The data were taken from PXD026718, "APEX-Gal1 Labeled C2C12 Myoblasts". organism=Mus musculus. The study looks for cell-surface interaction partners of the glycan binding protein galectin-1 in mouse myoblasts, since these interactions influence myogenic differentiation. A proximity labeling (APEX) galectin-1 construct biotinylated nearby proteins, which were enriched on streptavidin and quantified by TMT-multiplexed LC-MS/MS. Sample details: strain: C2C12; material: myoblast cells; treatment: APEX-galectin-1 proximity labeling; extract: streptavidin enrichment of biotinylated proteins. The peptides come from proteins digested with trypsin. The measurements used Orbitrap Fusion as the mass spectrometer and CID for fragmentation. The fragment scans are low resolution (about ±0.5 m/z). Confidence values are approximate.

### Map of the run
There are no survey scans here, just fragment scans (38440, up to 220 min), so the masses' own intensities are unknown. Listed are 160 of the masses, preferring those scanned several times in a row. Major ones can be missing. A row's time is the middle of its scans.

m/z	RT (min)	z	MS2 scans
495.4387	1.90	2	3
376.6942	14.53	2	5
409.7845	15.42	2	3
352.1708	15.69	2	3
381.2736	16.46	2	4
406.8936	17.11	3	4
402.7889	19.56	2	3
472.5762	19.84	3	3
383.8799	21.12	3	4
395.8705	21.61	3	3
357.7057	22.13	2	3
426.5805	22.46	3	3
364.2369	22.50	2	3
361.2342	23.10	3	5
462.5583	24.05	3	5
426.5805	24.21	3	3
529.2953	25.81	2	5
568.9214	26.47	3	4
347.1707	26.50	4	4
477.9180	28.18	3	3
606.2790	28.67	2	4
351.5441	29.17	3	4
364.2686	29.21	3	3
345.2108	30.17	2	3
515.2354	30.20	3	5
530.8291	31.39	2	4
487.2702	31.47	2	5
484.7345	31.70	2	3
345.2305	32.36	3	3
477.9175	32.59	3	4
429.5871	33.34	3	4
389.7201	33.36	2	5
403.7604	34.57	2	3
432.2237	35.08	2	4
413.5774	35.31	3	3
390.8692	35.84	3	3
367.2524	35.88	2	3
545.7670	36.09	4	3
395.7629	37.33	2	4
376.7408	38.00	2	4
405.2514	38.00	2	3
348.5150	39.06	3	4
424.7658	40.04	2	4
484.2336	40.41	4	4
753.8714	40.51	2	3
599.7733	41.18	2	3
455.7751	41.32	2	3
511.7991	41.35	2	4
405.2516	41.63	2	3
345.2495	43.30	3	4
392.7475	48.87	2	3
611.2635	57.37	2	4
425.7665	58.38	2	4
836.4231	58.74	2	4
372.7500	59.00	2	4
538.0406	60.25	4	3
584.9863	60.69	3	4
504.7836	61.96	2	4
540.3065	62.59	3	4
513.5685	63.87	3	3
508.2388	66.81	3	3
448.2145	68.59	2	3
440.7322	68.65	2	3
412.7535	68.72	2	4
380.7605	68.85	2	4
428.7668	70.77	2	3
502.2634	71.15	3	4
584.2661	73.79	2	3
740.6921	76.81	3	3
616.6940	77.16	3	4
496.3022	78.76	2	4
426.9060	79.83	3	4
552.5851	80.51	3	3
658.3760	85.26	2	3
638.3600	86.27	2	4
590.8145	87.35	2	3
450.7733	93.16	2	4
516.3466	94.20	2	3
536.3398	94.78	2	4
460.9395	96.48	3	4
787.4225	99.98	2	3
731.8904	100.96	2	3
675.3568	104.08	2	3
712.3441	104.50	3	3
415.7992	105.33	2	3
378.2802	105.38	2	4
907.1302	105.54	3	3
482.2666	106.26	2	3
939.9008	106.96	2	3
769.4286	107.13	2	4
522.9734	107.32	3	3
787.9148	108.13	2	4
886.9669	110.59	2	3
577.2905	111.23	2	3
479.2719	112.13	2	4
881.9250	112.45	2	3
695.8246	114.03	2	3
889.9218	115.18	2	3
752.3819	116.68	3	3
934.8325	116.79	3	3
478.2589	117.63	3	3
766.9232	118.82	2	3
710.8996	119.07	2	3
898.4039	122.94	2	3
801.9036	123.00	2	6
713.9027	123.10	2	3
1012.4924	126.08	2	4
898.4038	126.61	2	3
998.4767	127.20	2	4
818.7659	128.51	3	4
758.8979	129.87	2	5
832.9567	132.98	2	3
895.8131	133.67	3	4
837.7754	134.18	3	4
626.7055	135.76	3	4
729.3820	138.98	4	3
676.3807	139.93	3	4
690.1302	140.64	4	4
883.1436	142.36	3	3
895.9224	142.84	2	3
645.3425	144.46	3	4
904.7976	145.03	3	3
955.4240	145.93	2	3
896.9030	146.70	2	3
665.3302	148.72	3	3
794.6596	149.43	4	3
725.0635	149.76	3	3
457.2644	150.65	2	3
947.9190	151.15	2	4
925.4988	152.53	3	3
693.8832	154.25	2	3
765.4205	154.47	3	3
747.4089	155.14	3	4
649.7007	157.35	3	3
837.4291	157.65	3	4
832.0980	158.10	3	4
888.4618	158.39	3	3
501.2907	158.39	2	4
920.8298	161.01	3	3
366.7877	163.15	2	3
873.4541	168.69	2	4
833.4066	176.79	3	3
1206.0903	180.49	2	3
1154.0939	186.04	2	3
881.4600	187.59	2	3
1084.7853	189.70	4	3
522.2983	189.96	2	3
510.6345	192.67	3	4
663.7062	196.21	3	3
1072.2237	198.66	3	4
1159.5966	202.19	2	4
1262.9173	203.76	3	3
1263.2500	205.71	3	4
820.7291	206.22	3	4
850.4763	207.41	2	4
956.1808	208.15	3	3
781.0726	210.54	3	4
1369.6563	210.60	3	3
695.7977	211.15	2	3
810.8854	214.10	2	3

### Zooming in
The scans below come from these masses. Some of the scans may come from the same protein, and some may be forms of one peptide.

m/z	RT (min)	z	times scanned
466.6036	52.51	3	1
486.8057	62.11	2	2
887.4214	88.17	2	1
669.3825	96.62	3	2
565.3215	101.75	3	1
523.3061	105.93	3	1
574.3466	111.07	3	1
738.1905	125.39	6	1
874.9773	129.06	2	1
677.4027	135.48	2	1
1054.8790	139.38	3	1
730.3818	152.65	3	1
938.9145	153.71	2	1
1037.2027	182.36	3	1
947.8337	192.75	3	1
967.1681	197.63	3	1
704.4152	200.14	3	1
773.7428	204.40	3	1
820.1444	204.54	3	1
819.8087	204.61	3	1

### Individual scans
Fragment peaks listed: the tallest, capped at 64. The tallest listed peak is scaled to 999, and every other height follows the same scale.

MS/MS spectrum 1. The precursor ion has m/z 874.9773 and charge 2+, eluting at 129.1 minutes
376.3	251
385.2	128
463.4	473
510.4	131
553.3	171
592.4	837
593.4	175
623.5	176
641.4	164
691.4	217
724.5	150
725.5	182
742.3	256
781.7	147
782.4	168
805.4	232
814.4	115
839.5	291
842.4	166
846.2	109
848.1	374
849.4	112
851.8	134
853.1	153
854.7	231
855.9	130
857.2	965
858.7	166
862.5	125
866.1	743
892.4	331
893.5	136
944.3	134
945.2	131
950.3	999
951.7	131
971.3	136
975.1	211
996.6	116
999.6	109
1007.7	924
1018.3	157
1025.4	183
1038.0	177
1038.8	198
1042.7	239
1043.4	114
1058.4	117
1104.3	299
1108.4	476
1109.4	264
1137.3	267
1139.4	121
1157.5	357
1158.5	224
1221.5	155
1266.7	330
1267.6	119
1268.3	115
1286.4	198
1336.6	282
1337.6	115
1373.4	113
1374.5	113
Fragment annotation: 376.3 -> y1, 463.4 -> y2, 592.4 -> y3, 691.4 -> y4, 805.4 -> y5, 892.4 -> y6, 1007.7 -> y7, 1108.4 -> y8, 1221.5 -> y9, 1336.6 -> y10, 725.5 -> y11(2+), 641.4 -> b6, 742.3 -> b7, 857.2 -> b8, 944.3 -> b9, 1058.4 -> b10, 1157.5 -> b11, 1286.4 -> b12, 1373.4 -> b13, 839.5 -> b8-18, 385.2 -> a4, 866.1 -> prec-18(2+), 593.4 -> y3 M+1, 893.5 -> y6 M+1, 1109.4 -> y8 M+1, 1158.5 -> b11 M+1, 1337.6 -> y10 M+1, 1374.5 -> b13 M+1
Shortlist:
- SVLLDLTDSNVESK[+229.1629] (0.99)
Protein: CD109 antigen (Cd109, Q8R422)

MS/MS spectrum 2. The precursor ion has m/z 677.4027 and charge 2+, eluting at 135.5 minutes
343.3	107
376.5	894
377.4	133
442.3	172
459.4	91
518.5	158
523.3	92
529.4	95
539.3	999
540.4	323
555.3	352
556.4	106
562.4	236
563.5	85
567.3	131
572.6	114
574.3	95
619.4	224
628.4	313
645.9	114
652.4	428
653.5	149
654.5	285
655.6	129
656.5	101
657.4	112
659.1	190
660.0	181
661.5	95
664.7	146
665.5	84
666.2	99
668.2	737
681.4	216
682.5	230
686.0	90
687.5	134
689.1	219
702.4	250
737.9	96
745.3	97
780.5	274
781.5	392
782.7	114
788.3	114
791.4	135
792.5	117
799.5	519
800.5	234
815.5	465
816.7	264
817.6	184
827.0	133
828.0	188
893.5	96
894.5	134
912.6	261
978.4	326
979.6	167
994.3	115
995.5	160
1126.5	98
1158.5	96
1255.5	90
Fragment annotation: 376.5 -> y1, 539.3 -> y2, 652.4 -> y3, 799.5 -> y4, 912.6 -> y5, 442.3 -> b4, 555.3 -> b5, 702.4 -> b6, 815.5 -> b7, 978.4 -> b8, 668.2 -> prec-18(2+), 377.4 -> y1 M+1, 540.4 -> y2 M+1, 556.4 -> b5 M+1, 653.5 -> y3 M+1, 800.5 -> y4 M+1, 816.7 -> b7 M+1
Shortlist:
- VQDVLFLYK[+229.1629] (0.99)
Protein: Protein FAM234A (Fam234a, Q8C0Z1)

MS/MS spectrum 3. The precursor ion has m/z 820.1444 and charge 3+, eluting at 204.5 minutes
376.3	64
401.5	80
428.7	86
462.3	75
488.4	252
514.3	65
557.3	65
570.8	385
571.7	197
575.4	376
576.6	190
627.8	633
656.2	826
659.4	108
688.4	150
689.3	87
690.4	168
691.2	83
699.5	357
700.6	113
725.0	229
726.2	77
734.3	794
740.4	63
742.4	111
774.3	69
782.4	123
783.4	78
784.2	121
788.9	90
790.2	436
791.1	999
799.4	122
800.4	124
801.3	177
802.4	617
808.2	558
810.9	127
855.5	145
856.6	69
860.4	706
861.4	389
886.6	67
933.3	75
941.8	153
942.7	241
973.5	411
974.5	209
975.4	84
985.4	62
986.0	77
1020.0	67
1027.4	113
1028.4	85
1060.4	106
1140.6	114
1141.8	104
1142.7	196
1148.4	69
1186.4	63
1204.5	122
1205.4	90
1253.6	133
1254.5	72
Fragment annotation: 488.4 -> y4, 575.4 -> y5, 688.4 -> y6, 860.4 -> y8, 973.5 -> y9, 1060.4 -> y10, 659.4 -> y13(2+), 802.4 -> y16(2+), 742.4 -> b5, 855.5 -> b6, 1027.4 -> b8, 514.3 -> b8(2+), 1140.6 -> b9, 570.8 -> b9(2+), 1253.6 -> b10, 656.2 -> b11(2+), 699.5 -> b12(2+), 799.4 -> b14(2+), 986.0 -> b18(2+), 557.3 -> y5-18, 690.4 -> b12-18(2+), 1020.0 -> b19-18(2+), 576.6 -> y5 M+1, 689.3 -> y6 M+1, 856.6 -> b6 M+1, 861.4 -> y8 M+1, 974.5 -> y9 M+1, 1028.4 -> b8 M+1, 1141.8 -> b9 M+1, 1254.5 -> b10 M+1
Shortlist:
- [+229.1629]-VQITAIGDILGSSIN[+0.9840]GLSSLIR picked at isotope +1 (0.90)
Protein: CD109 antigen (Cd109, Q8R422)

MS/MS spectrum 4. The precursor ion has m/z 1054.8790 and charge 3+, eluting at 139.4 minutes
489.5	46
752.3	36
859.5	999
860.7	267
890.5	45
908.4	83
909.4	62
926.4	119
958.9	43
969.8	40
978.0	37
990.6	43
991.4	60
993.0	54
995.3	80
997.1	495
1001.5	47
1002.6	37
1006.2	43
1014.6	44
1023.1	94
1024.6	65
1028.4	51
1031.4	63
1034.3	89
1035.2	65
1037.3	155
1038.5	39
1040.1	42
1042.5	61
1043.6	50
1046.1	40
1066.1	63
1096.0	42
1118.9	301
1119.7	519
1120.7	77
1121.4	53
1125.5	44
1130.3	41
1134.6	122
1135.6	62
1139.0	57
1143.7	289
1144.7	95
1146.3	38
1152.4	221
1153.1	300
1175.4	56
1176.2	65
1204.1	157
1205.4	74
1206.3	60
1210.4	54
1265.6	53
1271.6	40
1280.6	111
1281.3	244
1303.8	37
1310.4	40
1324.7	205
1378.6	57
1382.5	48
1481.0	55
Fragment annotation: 859.5 -> y6, 1303.8 -> y10, 1006.2 -> y16(2+), 1118.9 -> y18(2+), 1324.7 -> y22(2+), 926.4 -> b9, 1152.4 -> b11, 1096.0 -> b20(2+), 908.4 -> b9-18, 1134.6 -> b11-18, 1143.7 -> b21-18(2+), 995.3 -> b18(2+) or a10, 997.1 -> y25(3+) or y16-18(2+), 1280.6 -> y21(2+) or b24(2+), 860.7 -> y6 M+1, 909.4 -> b9-18 M+1, 1135.6 -> b11-18 M+1
Shortlist:
- SSPEDSPIIPETQVLHEETTIPGTDLK[+229.1629] (0.90)
Protein: Teneurin-3 (Tenm3, Q9WTS6)

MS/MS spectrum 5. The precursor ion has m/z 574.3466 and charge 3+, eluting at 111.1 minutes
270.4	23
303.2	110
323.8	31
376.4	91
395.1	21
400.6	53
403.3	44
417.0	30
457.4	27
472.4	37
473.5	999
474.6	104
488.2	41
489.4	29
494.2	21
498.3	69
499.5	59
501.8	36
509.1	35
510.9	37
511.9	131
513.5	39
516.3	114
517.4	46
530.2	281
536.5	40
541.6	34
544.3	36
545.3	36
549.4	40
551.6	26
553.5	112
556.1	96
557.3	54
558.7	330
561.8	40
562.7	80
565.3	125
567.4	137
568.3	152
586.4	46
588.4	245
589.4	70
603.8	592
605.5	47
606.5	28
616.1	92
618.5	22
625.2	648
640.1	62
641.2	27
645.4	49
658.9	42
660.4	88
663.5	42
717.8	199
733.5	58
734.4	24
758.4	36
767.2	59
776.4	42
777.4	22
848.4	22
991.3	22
Fragment annotation: 376.4 -> y1, 473.5 -> y2, 588.4 -> y3, 530.2 -> y5(2+), 603.8 -> y6(2+), 660.4 -> y7(2+), 717.8 -> y8(2+), 767.2 -> y9(2+), 511.9 -> y9(3+), 403.3 -> b4, 516.3 -> b5, 663.5 -> b6, 776.4 -> b7, 567.4 -> b8(2+), 625.2 -> b9(2+), 558.7 -> b8-18(2+), 616.1 -> b9-18(2+), 474.6 -> y2 M+1, 517.4 -> b5 M+1, 589.4 -> y3 M+1, 777.4 -> b7 M+1
Shortlist:
- TSVDIFIK[+229.1629]DPK[+229.1629] (0.99)
Protein: CD109 antigen (Cd109, Q8R422)

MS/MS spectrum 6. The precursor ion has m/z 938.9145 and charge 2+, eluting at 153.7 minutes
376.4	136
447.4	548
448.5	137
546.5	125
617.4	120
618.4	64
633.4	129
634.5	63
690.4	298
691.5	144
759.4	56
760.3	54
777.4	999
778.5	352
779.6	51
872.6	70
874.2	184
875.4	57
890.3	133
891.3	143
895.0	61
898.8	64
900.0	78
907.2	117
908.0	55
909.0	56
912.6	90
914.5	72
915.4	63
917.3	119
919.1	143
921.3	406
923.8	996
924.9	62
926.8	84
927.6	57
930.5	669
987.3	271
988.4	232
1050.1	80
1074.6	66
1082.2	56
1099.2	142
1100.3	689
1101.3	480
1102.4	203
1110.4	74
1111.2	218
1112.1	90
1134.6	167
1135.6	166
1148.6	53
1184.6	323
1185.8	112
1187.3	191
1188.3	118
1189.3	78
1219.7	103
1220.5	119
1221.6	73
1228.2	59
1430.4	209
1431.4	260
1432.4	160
Fragment annotation: -
Shortlist: unassigned

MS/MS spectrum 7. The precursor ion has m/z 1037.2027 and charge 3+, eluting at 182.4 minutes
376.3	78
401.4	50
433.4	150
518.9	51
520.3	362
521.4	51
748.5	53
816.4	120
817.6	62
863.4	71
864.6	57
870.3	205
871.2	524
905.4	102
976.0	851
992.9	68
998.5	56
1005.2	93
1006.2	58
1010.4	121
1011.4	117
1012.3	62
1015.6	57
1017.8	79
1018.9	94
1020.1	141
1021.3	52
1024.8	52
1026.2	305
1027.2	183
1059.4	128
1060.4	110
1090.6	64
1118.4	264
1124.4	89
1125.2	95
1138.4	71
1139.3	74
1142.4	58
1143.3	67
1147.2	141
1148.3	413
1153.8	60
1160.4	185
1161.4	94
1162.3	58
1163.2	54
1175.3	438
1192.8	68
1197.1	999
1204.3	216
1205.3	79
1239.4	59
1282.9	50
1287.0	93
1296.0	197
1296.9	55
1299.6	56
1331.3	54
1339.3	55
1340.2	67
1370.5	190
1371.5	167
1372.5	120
Fragment annotation: 376.3 -> y1, 433.4 -> y2, 520.3 -> y3, 748.5 -> y5, 863.4 -> y6, 1010.4 -> y7, 870.3 -> y13(2+), 976.0 -> y15(2+), 1026.2 -> y16(2+), 1090.6 -> y17(2+), 1204.3 -> y19(2+), 816.4 -> b8, 1059.4 -> b10, 1160.4 -> b11, 1370.5 -> b13, 905.4 -> b17(2+), 1124.4 -> b20(2+), 1296.0 -> b23(2+), 1339.3 -> b24(2+), 1142.4 -> b11-18, 521.4 -> y3 M+1, 817.6 -> b8 M+1, 1060.4 -> b10 M+1, 1161.4 -> b11 M+1, 1371.5 -> b13 M+1
Shortlist:
- VTSMQGVINETPLPIDLYQFDDISGK[+229.1629] (0.99)
Protein: Teneurin-3 (Tenm3, Q9WTS6)

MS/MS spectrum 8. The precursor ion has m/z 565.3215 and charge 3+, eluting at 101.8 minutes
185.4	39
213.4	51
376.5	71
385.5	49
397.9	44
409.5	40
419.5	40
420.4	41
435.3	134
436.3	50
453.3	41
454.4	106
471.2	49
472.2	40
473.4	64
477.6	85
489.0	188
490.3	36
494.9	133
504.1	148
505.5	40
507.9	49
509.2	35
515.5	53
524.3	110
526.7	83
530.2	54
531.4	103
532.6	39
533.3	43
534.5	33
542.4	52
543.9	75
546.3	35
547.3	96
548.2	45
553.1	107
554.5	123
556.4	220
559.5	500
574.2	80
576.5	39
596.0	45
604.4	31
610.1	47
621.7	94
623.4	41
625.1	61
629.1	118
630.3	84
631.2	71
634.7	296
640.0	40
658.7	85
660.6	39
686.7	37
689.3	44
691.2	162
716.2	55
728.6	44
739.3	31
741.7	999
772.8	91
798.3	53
Fragment annotation: 435.3 -> y3, 554.5 -> y7(2+), 634.7 -> y8(2+), 691.2 -> y9(2+), 741.7 -> y10(2+), 494.9 -> y10(3+), 559.5 -> prec-18(3+), 436.3 -> y3 M+1
Shortlist:
- VLTLC[+57.0215]SDLK[+229.1629]PYR (0.99)
Protein: CD109 antigen (Cd109, Q8R422)

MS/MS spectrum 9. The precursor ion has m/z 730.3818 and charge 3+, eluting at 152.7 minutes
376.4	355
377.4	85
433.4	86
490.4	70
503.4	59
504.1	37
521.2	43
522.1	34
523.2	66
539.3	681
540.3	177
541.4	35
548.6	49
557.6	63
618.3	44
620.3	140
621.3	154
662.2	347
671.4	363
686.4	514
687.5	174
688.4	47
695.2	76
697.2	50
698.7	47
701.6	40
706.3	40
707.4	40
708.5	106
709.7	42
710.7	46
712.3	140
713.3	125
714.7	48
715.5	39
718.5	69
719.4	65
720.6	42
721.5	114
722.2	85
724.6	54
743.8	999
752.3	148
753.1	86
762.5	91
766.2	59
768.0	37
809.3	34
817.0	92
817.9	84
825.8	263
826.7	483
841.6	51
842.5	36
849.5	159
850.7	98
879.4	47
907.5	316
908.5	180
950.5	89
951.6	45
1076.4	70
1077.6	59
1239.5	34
Fragment annotation: 376.4 -> y1, 539.3 -> y2, 686.4 -> y3, 849.5 -> y4, 950.5 -> y5, 618.3 -> b4, 503.4 -> b8(2+), 1239.5 -> b10, 620.3 -> b10(2+), 752.3 -> b12(2+), 825.8 -> b13(2+), 907.5 -> b14(2+), 817.0 -> b13-18(2+), 377.4 -> y1 M+1, 540.3 -> y2 M+1, 687.5 -> y3 M+1, 951.6 -> y5 M+1
Shortlist:
- [+229.1629]-GAFLSNDAAYTYFYK[+229.1629] (0.99)
Protein: Matrix metalloproteinase-15 (Mmp15, O54732)

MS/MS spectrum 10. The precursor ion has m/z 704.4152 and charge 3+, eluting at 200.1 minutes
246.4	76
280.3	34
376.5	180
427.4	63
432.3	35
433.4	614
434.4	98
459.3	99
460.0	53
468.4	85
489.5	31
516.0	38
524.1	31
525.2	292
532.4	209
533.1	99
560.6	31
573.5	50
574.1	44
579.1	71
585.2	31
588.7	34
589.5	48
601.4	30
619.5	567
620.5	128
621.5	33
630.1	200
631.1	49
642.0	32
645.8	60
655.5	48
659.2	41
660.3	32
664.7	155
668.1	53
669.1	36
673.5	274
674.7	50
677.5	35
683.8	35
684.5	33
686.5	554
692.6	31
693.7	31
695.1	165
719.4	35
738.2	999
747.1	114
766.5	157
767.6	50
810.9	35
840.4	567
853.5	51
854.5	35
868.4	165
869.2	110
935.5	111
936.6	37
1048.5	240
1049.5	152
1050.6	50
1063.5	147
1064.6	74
Fragment annotation: 376.5 -> y1, 433.4 -> y2, 619.5 -> y3, 766.5 -> y4, 853.5 -> y5, 1063.5 -> y7, 532.4 -> y7(2+), 935.5 -> b7, 468.4 -> b7(2+), 1048.5 -> b8, 525.2 -> b8(2+), 573.5 -> b9(2+), 630.1 -> b10(2+), 673.5 -> b11(2+), 747.1 -> b12(2+), 840.4 -> b13(2+), 868.4 -> b14(2+), 664.7 -> b11-18(2+), 738.2 -> b12-18(2+), 459.3 -> a3 or b7-18(2+), 434.4 -> y2 M+1, 620.5 -> y3 M+1, 767.6 -> y4 M+1, 854.5 -> y5 M+1, 936.6 -> b7 M+1, 1049.5 -> b8 M+1, 1064.6 -> y7 M+1
Shortlist:
- [+229.1629]-GSLSLTFLPLSFWGK[+229.1629] (0.99)
Protein: CD109 antigen (Cd109, Q8R422)

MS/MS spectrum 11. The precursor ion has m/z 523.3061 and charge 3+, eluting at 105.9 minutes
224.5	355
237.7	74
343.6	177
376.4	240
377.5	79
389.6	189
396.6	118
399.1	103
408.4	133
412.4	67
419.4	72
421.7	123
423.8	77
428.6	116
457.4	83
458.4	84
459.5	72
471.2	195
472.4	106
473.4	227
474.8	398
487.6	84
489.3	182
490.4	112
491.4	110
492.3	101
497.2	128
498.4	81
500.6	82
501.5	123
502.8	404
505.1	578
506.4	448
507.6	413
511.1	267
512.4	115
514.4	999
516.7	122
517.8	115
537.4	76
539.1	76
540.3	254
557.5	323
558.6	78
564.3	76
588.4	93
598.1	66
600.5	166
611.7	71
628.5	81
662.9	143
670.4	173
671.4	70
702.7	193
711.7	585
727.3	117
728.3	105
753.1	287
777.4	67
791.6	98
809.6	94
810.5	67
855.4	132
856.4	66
Fragment annotation: 564.3 -> y4, 727.3 -> y5, 855.4 -> y6, 428.6 -> y6(2+), 471.2 -> b2, 600.5 -> b3, 502.8 -> b6(2+), 412.4 -> b5-18(2+), 856.4 -> y6 M+1
Shortlist:
- IK[+229.1629]EIQYEIFR (0.40)
- something unlisted (0.60)
Protein: Teneurin-3 (Tenm3, Q9WTS6), if the peptide is right

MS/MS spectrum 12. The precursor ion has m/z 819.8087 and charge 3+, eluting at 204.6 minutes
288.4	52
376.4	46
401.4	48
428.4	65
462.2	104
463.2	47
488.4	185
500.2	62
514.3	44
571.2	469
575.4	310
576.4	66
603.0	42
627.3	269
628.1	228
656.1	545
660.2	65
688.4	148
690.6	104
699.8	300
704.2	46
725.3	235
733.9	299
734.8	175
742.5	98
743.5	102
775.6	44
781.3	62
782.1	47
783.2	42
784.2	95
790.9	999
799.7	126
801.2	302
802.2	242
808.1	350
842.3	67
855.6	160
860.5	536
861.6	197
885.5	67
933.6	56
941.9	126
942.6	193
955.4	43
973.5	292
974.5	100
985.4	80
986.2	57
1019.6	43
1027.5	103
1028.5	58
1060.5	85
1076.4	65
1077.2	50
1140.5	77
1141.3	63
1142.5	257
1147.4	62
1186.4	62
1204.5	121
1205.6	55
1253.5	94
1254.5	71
Fragment annotation: 401.4 -> y3, 488.4 -> y4, 575.4 -> y5, 688.4 -> y6, 860.5 -> y8, 973.5 -> y9, 1060.5 -> y10, 603.0 -> y12(2+), 742.5 -> b5, 855.6 -> b6, 1027.5 -> b8, 571.2 -> b9(2+), 656.1 -> b11(2+), 699.8 -> b12(2+), 799.7 -> b14(2+), 941.9 -> b17(2+), 1142.5 -> b21(2+), 690.6 -> b12-18(2+), 733.9 -> b13-18(2+), 576.4 -> y5 M+1, 861.6 -> y8 M+1, 974.5 -> y9 M+1, 1028.5 -> b8 M+1
Shortlist:
- [+229.1629]-VQITAIGDILGSSIN[+0.9840]GLSSLIR (0.95)
Protein: CD109 antigen (Cd109, Q8R422)

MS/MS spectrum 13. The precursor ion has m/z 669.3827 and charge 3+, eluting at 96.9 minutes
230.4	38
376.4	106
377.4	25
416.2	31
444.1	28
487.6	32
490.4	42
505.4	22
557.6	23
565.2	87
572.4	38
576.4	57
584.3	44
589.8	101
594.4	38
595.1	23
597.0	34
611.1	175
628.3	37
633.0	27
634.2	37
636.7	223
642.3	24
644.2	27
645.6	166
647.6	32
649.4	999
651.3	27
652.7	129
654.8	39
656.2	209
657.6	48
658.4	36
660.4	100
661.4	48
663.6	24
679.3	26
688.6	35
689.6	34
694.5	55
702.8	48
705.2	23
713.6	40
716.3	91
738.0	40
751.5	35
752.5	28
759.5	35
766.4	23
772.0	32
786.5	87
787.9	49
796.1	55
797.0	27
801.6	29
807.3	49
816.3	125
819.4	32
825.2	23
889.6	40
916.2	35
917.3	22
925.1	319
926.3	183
Fragment annotation: 376.4 -> y1, 576.4 -> y3, 819.4 -> y5, 649.4 -> b3, 716.3 -> b10(2+), 565.2 -> y8-18(2+) or y8-17(2+), 816.3 -> b12(2+) or y12-18(2+), 377.4 -> y1 M+1
Shortlist:
- K[+229.1629]YQPNIDVQDSIK[+229.1629] (0.50)
- something unlisted (0.50)
Protein: CD109 antigen (Cd109, Q8R422), if the peptide is right

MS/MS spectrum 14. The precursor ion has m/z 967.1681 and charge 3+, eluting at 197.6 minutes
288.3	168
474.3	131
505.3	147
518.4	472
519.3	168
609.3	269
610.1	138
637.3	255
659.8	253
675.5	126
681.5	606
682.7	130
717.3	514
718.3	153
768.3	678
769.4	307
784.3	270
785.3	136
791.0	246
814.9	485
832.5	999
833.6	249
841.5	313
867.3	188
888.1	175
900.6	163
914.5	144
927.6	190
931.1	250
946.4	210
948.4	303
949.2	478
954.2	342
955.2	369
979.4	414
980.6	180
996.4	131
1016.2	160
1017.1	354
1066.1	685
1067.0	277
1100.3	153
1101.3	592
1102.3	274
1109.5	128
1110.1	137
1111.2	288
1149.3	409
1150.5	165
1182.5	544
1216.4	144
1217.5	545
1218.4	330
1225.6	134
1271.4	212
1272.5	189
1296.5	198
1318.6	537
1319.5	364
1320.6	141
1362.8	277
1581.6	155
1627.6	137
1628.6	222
Fragment annotation: 288.3 -> y2, 518.4 -> y4, 681.5 -> y5, 768.3 -> y6, 867.3 -> y7, 996.4 -> y8, 1271.4 -> y10, 791.0 -> y13(2+), 841.5 -> y14(2+), 955.2 -> y16(2+), 675.5 -> b4, 1217.5 -> b8, 609.3 -> b8(2+), 1318.6 -> b9, 814.9 -> b12(2+), 888.1 -> b13(2+), 1066.1 -> b16(2+), 1109.5 -> b17(2+), 1362.8 -> b21(2+), 519.3 -> y4 M+1, 682.7 -> y5 M+1, 769.4 -> y6 M+1, 1218.4 -> b8 M+1, 1272.5 -> y10 M+1, 1319.5 -> b9 M+1
Shortlist:
- [+229.1629]-AFQVWEQVTPLVFQEVSYDDIR picked at isotope +1 (0.99)
Protein: Matrix metalloproteinase-15 (Mmp15, O54732)

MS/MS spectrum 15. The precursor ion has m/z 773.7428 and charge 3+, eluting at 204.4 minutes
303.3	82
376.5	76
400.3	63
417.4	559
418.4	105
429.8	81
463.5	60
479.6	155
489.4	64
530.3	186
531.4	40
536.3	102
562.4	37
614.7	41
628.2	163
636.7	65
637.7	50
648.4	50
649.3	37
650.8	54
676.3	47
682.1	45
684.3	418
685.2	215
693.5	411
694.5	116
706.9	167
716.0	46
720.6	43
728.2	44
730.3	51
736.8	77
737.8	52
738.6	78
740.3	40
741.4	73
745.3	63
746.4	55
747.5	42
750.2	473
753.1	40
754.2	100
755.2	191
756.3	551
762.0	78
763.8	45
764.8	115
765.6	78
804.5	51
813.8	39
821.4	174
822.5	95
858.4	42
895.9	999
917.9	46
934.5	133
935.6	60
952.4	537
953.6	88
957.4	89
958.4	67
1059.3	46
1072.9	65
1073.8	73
Fragment annotation: 303.3 -> y2, 417.4 -> y3, 530.3 -> y4, 821.4 -> y6, 934.5 -> y7, 682.1 -> y11(2+), 745.3 -> b5, 858.4 -> b6, 429.8 -> b6(2+), 957.4 -> b7, 750.2 -> b12(2+), 895.9 -> b14(2+), 952.4 -> b15(2+), 684.3 -> b11-18(2+), 693.5 -> y5 or b11(2+), 418.4 -> y3 M+1, 531.4 -> y4 M+1, 822.5 -> y6 M+1, 935.6 -> y7 M+1, 958.4 -> b7 M+1
Shortlist:
- [+229.1629]-N[+0.9840]NDGNLVIDSLLQYINQR (0.50)
- [+229.1629]-NN[+0.9840]DGNLVIDSLLQYINQR (0.25)
- [+229.1629]-NNDGN[+0.9840]LVIDSLLQYINQR (0.25)
Too few site-determining ions to place the modification firmly.
Protein: Mesoderm-specific transcript protein (Mest, Q07646)

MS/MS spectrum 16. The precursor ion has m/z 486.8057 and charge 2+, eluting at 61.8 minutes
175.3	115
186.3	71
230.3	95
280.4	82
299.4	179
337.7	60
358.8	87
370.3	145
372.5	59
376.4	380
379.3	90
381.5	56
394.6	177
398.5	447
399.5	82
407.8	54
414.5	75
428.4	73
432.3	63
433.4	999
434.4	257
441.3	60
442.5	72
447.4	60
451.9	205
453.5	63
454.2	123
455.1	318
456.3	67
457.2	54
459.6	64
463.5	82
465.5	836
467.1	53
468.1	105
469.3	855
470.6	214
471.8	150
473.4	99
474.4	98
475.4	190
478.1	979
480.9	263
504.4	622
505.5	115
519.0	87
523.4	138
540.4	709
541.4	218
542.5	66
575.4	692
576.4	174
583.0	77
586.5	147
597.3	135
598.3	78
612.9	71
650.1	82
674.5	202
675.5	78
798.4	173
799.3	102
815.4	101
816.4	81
Fragment annotation: 376.4 -> y1, 433.4 -> y2, 504.4 -> y3, 575.4 -> y4, 674.5 -> y5, 394.6 -> y6(2+), 299.4 -> b3, 398.5 -> b4, 469.3 -> b5, 540.4 -> b6, 597.3 -> b7, 381.5 -> b4-17, 523.4 -> b6-17, 370.3 -> a4, 478.1 -> prec-18(2+), 399.5 -> b4 M+1, 434.4 -> y2 M+1, 505.5 -> y3 M+1, 541.4 -> b6 M+1, 576.4 -> y4 M+1, 675.5 -> y5 M+1
Shortlist:
- GQLVAAGK[+229.1629] (0.99)
Protein: CD109 antigen (Cd109, Q8R422)

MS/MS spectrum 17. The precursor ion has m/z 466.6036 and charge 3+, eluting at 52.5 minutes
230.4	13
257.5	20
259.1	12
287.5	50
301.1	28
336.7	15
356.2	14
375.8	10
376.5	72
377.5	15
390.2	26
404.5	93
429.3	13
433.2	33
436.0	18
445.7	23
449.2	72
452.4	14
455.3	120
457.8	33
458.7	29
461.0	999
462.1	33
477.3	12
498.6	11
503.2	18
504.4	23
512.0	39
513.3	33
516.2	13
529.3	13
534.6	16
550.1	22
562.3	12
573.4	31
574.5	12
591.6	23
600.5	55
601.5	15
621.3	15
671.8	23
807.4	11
Fragment annotation: -
Shortlist: unknown

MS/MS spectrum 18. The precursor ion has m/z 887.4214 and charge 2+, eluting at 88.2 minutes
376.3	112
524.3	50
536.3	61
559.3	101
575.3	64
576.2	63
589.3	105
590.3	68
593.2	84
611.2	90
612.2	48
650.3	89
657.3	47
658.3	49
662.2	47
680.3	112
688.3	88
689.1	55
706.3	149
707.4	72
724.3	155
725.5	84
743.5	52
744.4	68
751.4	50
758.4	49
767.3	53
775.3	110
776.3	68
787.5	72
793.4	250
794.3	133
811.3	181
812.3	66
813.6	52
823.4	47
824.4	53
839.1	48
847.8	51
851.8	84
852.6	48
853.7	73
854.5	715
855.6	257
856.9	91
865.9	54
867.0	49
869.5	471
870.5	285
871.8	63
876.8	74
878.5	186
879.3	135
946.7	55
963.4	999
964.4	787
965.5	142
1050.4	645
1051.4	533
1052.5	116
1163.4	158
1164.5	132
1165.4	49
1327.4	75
Fragment annotation: 376.3 -> y1, 536.3 -> y2, 650.3 -> y3, 751.4 -> y4, 963.4 -> y6, 1050.4 -> y7, 1163.4 -> y8, 787.5 -> y11(2+), 611.2 -> b5, 724.3 -> b6, 811.3 -> b7, 593.2 -> b5-18, 706.3 -> b6-18, 793.4 -> b7-18, 878.5 -> prec-18(2+), 612.2 -> b5 M+1, 707.4 -> b6-18 M+1, 794.3 -> b7-18 M+1, 812.3 -> b7 M+1, 964.4 -> y6 M+1, 1051.4 -> y7 M+1, 1164.5 -> y8 M+1
Shortlist:
- LSSC[+57.0215]YLSPDTNC[+57.0215]K[+229.1629] (0.99)
Protein: CD109 antigen (Cd109, Q8R422)

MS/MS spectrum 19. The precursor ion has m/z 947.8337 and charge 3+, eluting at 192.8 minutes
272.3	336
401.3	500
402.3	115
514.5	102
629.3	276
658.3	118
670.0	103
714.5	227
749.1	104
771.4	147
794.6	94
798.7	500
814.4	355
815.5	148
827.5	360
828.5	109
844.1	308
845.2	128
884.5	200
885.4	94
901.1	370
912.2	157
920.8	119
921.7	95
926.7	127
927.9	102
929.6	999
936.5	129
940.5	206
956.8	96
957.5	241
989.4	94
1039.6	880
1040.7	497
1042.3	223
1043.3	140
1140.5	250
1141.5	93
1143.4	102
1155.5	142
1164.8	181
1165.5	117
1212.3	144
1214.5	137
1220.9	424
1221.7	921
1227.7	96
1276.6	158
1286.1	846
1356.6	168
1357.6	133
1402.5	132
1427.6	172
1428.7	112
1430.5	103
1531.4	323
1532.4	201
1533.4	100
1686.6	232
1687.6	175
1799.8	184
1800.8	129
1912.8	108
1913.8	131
Fragment annotation: 272.3 -> y2, 401.3 -> y3, 514.5 -> y4, 629.3 -> y5, 814.4 -> y7, 929.6 -> y8, 1042.3 -> y9, 827.5 -> b6, 940.5 -> b7, 1039.6 -> b8, 1140.5 -> b9, 1227.7 -> b10, 1427.6 -> b12, 794.6 -> b13(2+), 844.1 -> b14(2+), 1799.8 -> b15, 957.5 -> b16(2+), 1164.8 -> b20(2+), 1220.9 -> b21(2+), 1286.1 -> b22(2+), 1212.3 -> b21-18(2+), 1276.6 -> b22-18(2+), 714.5 -> b5 or b12(2+), 1155.5 -> y10 or b20-18(2+), 402.3 -> y3 M+1, 815.5 -> y7 M+1, 828.5 -> b6 M+1, 1040.7 -> b8 M+1, 1141.5 -> b9 M+1, 1428.7 -> b12 M+1, 1800.8 -> b15 M+1
Shortlist:
- [+229.1629]-AGQDLLLVTSEAC[+57.0215]VLLDGQDLEPR (0.99)
Protein: Protein FAM234A (Fam234a, Q8C0Z1)

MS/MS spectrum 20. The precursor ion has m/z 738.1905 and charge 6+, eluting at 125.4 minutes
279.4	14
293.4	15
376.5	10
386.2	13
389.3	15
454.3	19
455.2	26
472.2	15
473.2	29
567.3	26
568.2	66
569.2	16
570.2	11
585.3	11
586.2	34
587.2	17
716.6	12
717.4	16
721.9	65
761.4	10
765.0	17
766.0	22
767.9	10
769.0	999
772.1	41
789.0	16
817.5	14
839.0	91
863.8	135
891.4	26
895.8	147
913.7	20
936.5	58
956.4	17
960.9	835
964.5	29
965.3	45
Fragment annotation: 895.8 -> y16(2+), 960.9 -> b4, 936.5 -> b13(2+)
Shortlist:
- [+229.1629]-M[+15.9949]IK[+229.1629]LGLGIDEDDPTVDDTSAAVTEEMPPLEGDDDTSR picked at isotope +2 (0.20)
- [+229.1629]-MIK[+229.1629]LGLGIDEDDPTVDDTSAAVTEEM[+15.9949]PPLEGDDDTSR picked at isotope +2 (0.20)
- something unlisted (0.60)
Too few site-determining ions to place the modification firmly.
Protein: Heat shock protein HSP 90-alpha (Hsp90aa1, P07901), if the peptide is right

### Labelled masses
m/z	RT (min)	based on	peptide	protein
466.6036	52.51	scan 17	unlabelled	-
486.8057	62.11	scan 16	GQLVAAGK[+229.1629]	Cd109
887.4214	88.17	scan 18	LSSC[+57.0215]YLSPDTNC[+57.0215]K[+229.1629]	Cd109
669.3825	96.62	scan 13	K[+229.1629]YQPNIDVQDSIK[+229.1629] (uncertain)	Cd109, if the peptide is right
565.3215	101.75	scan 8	VLTLC[+57.0215]SDLK[+229.1629]PYR	Cd109
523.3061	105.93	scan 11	IK[+229.1629]EIQYEIFR (only a guess)	Tenm3, if the peptide is right
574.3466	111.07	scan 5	TSVDIFIK[+229.1629]DPK[+229.1629]	Cd109
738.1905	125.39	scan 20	[+229.1629]-M[+15.9949]IK[+229.1629]LGLGIDEDDPTVDDTSAAVTEEMPPLEGDDDTSR picked at isotope +2 (only a guess)	Hsp90aa1, if the peptide is right
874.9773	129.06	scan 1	SVLLDLTDSNVESK[+229.1629]	Cd109
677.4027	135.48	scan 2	VQDVLFLYK[+229.1629]	Fam234a
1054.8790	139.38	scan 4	SSPEDSPIIPETQVLHEETTIPGTDLK[+229.1629]	Tenm3
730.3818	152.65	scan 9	[+229.1629]-GAFLSNDAAYTYFYK[+229.1629]	Mmp15
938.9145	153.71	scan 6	unlabelled	-
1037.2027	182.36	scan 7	VTSMQGVINETPLPIDLYQFDDISGK[+229.1629]	Tenm3
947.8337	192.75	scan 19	[+229.1629]-AGQDLLLVTSEAC[+57.0215]VLLDGQDLEPR	Fam234a
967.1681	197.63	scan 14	[+229.1629]-AFQVWEQVTPLVFQEVSYDDIR picked at isotope +1	Mmp15
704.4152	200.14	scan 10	[+229.1629]-GSLSLTFLPLSFWGK[+229.1629]	Cd109
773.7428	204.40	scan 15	[+229.1629]-N[+0.9840]NDGNLVIDSLLQYINQR (site uncertain)	Mest
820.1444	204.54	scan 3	[+229.1629]-VQITAIGDILGSSIN[+0.9840]GLSSLIR picked at isotope +1	Cd109
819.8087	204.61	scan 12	[+229.1629]-VQITAIGDILGSSIN[+0.9840]GLSSLIR	Cd109

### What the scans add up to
- Scans 1, 3, 5, 8, 10, 12, 16 and 18: 7 peptides of CD109 antigen (Cd109, Q8R422). These scans cover residues 149-171, 261-275, 506-513, 865-878, 897-918 and 1401-1413 of its 1442 residues. Scan 13 may belong here too.
- Scans 2 and 19: 2 peptides of Protein FAM234A (Fam234a, Q8C0Z1). These scans cover residues 105-113 and 341-364 of its 555 residues.
- Scans 4 and 7: 2 peptides of Teneurin-3 (Tenm3, Q9WTS6). These scans cover residues 986-1012 and 2043-2068 of its 2715 residues. Scan 11 may belong here too.
- Scans 9 and 14: 2 peptides of Matrix metalloproteinase-15 (Mmp15, O54732). These scans cover residues 163-184 and 512-526 of its 657 residues.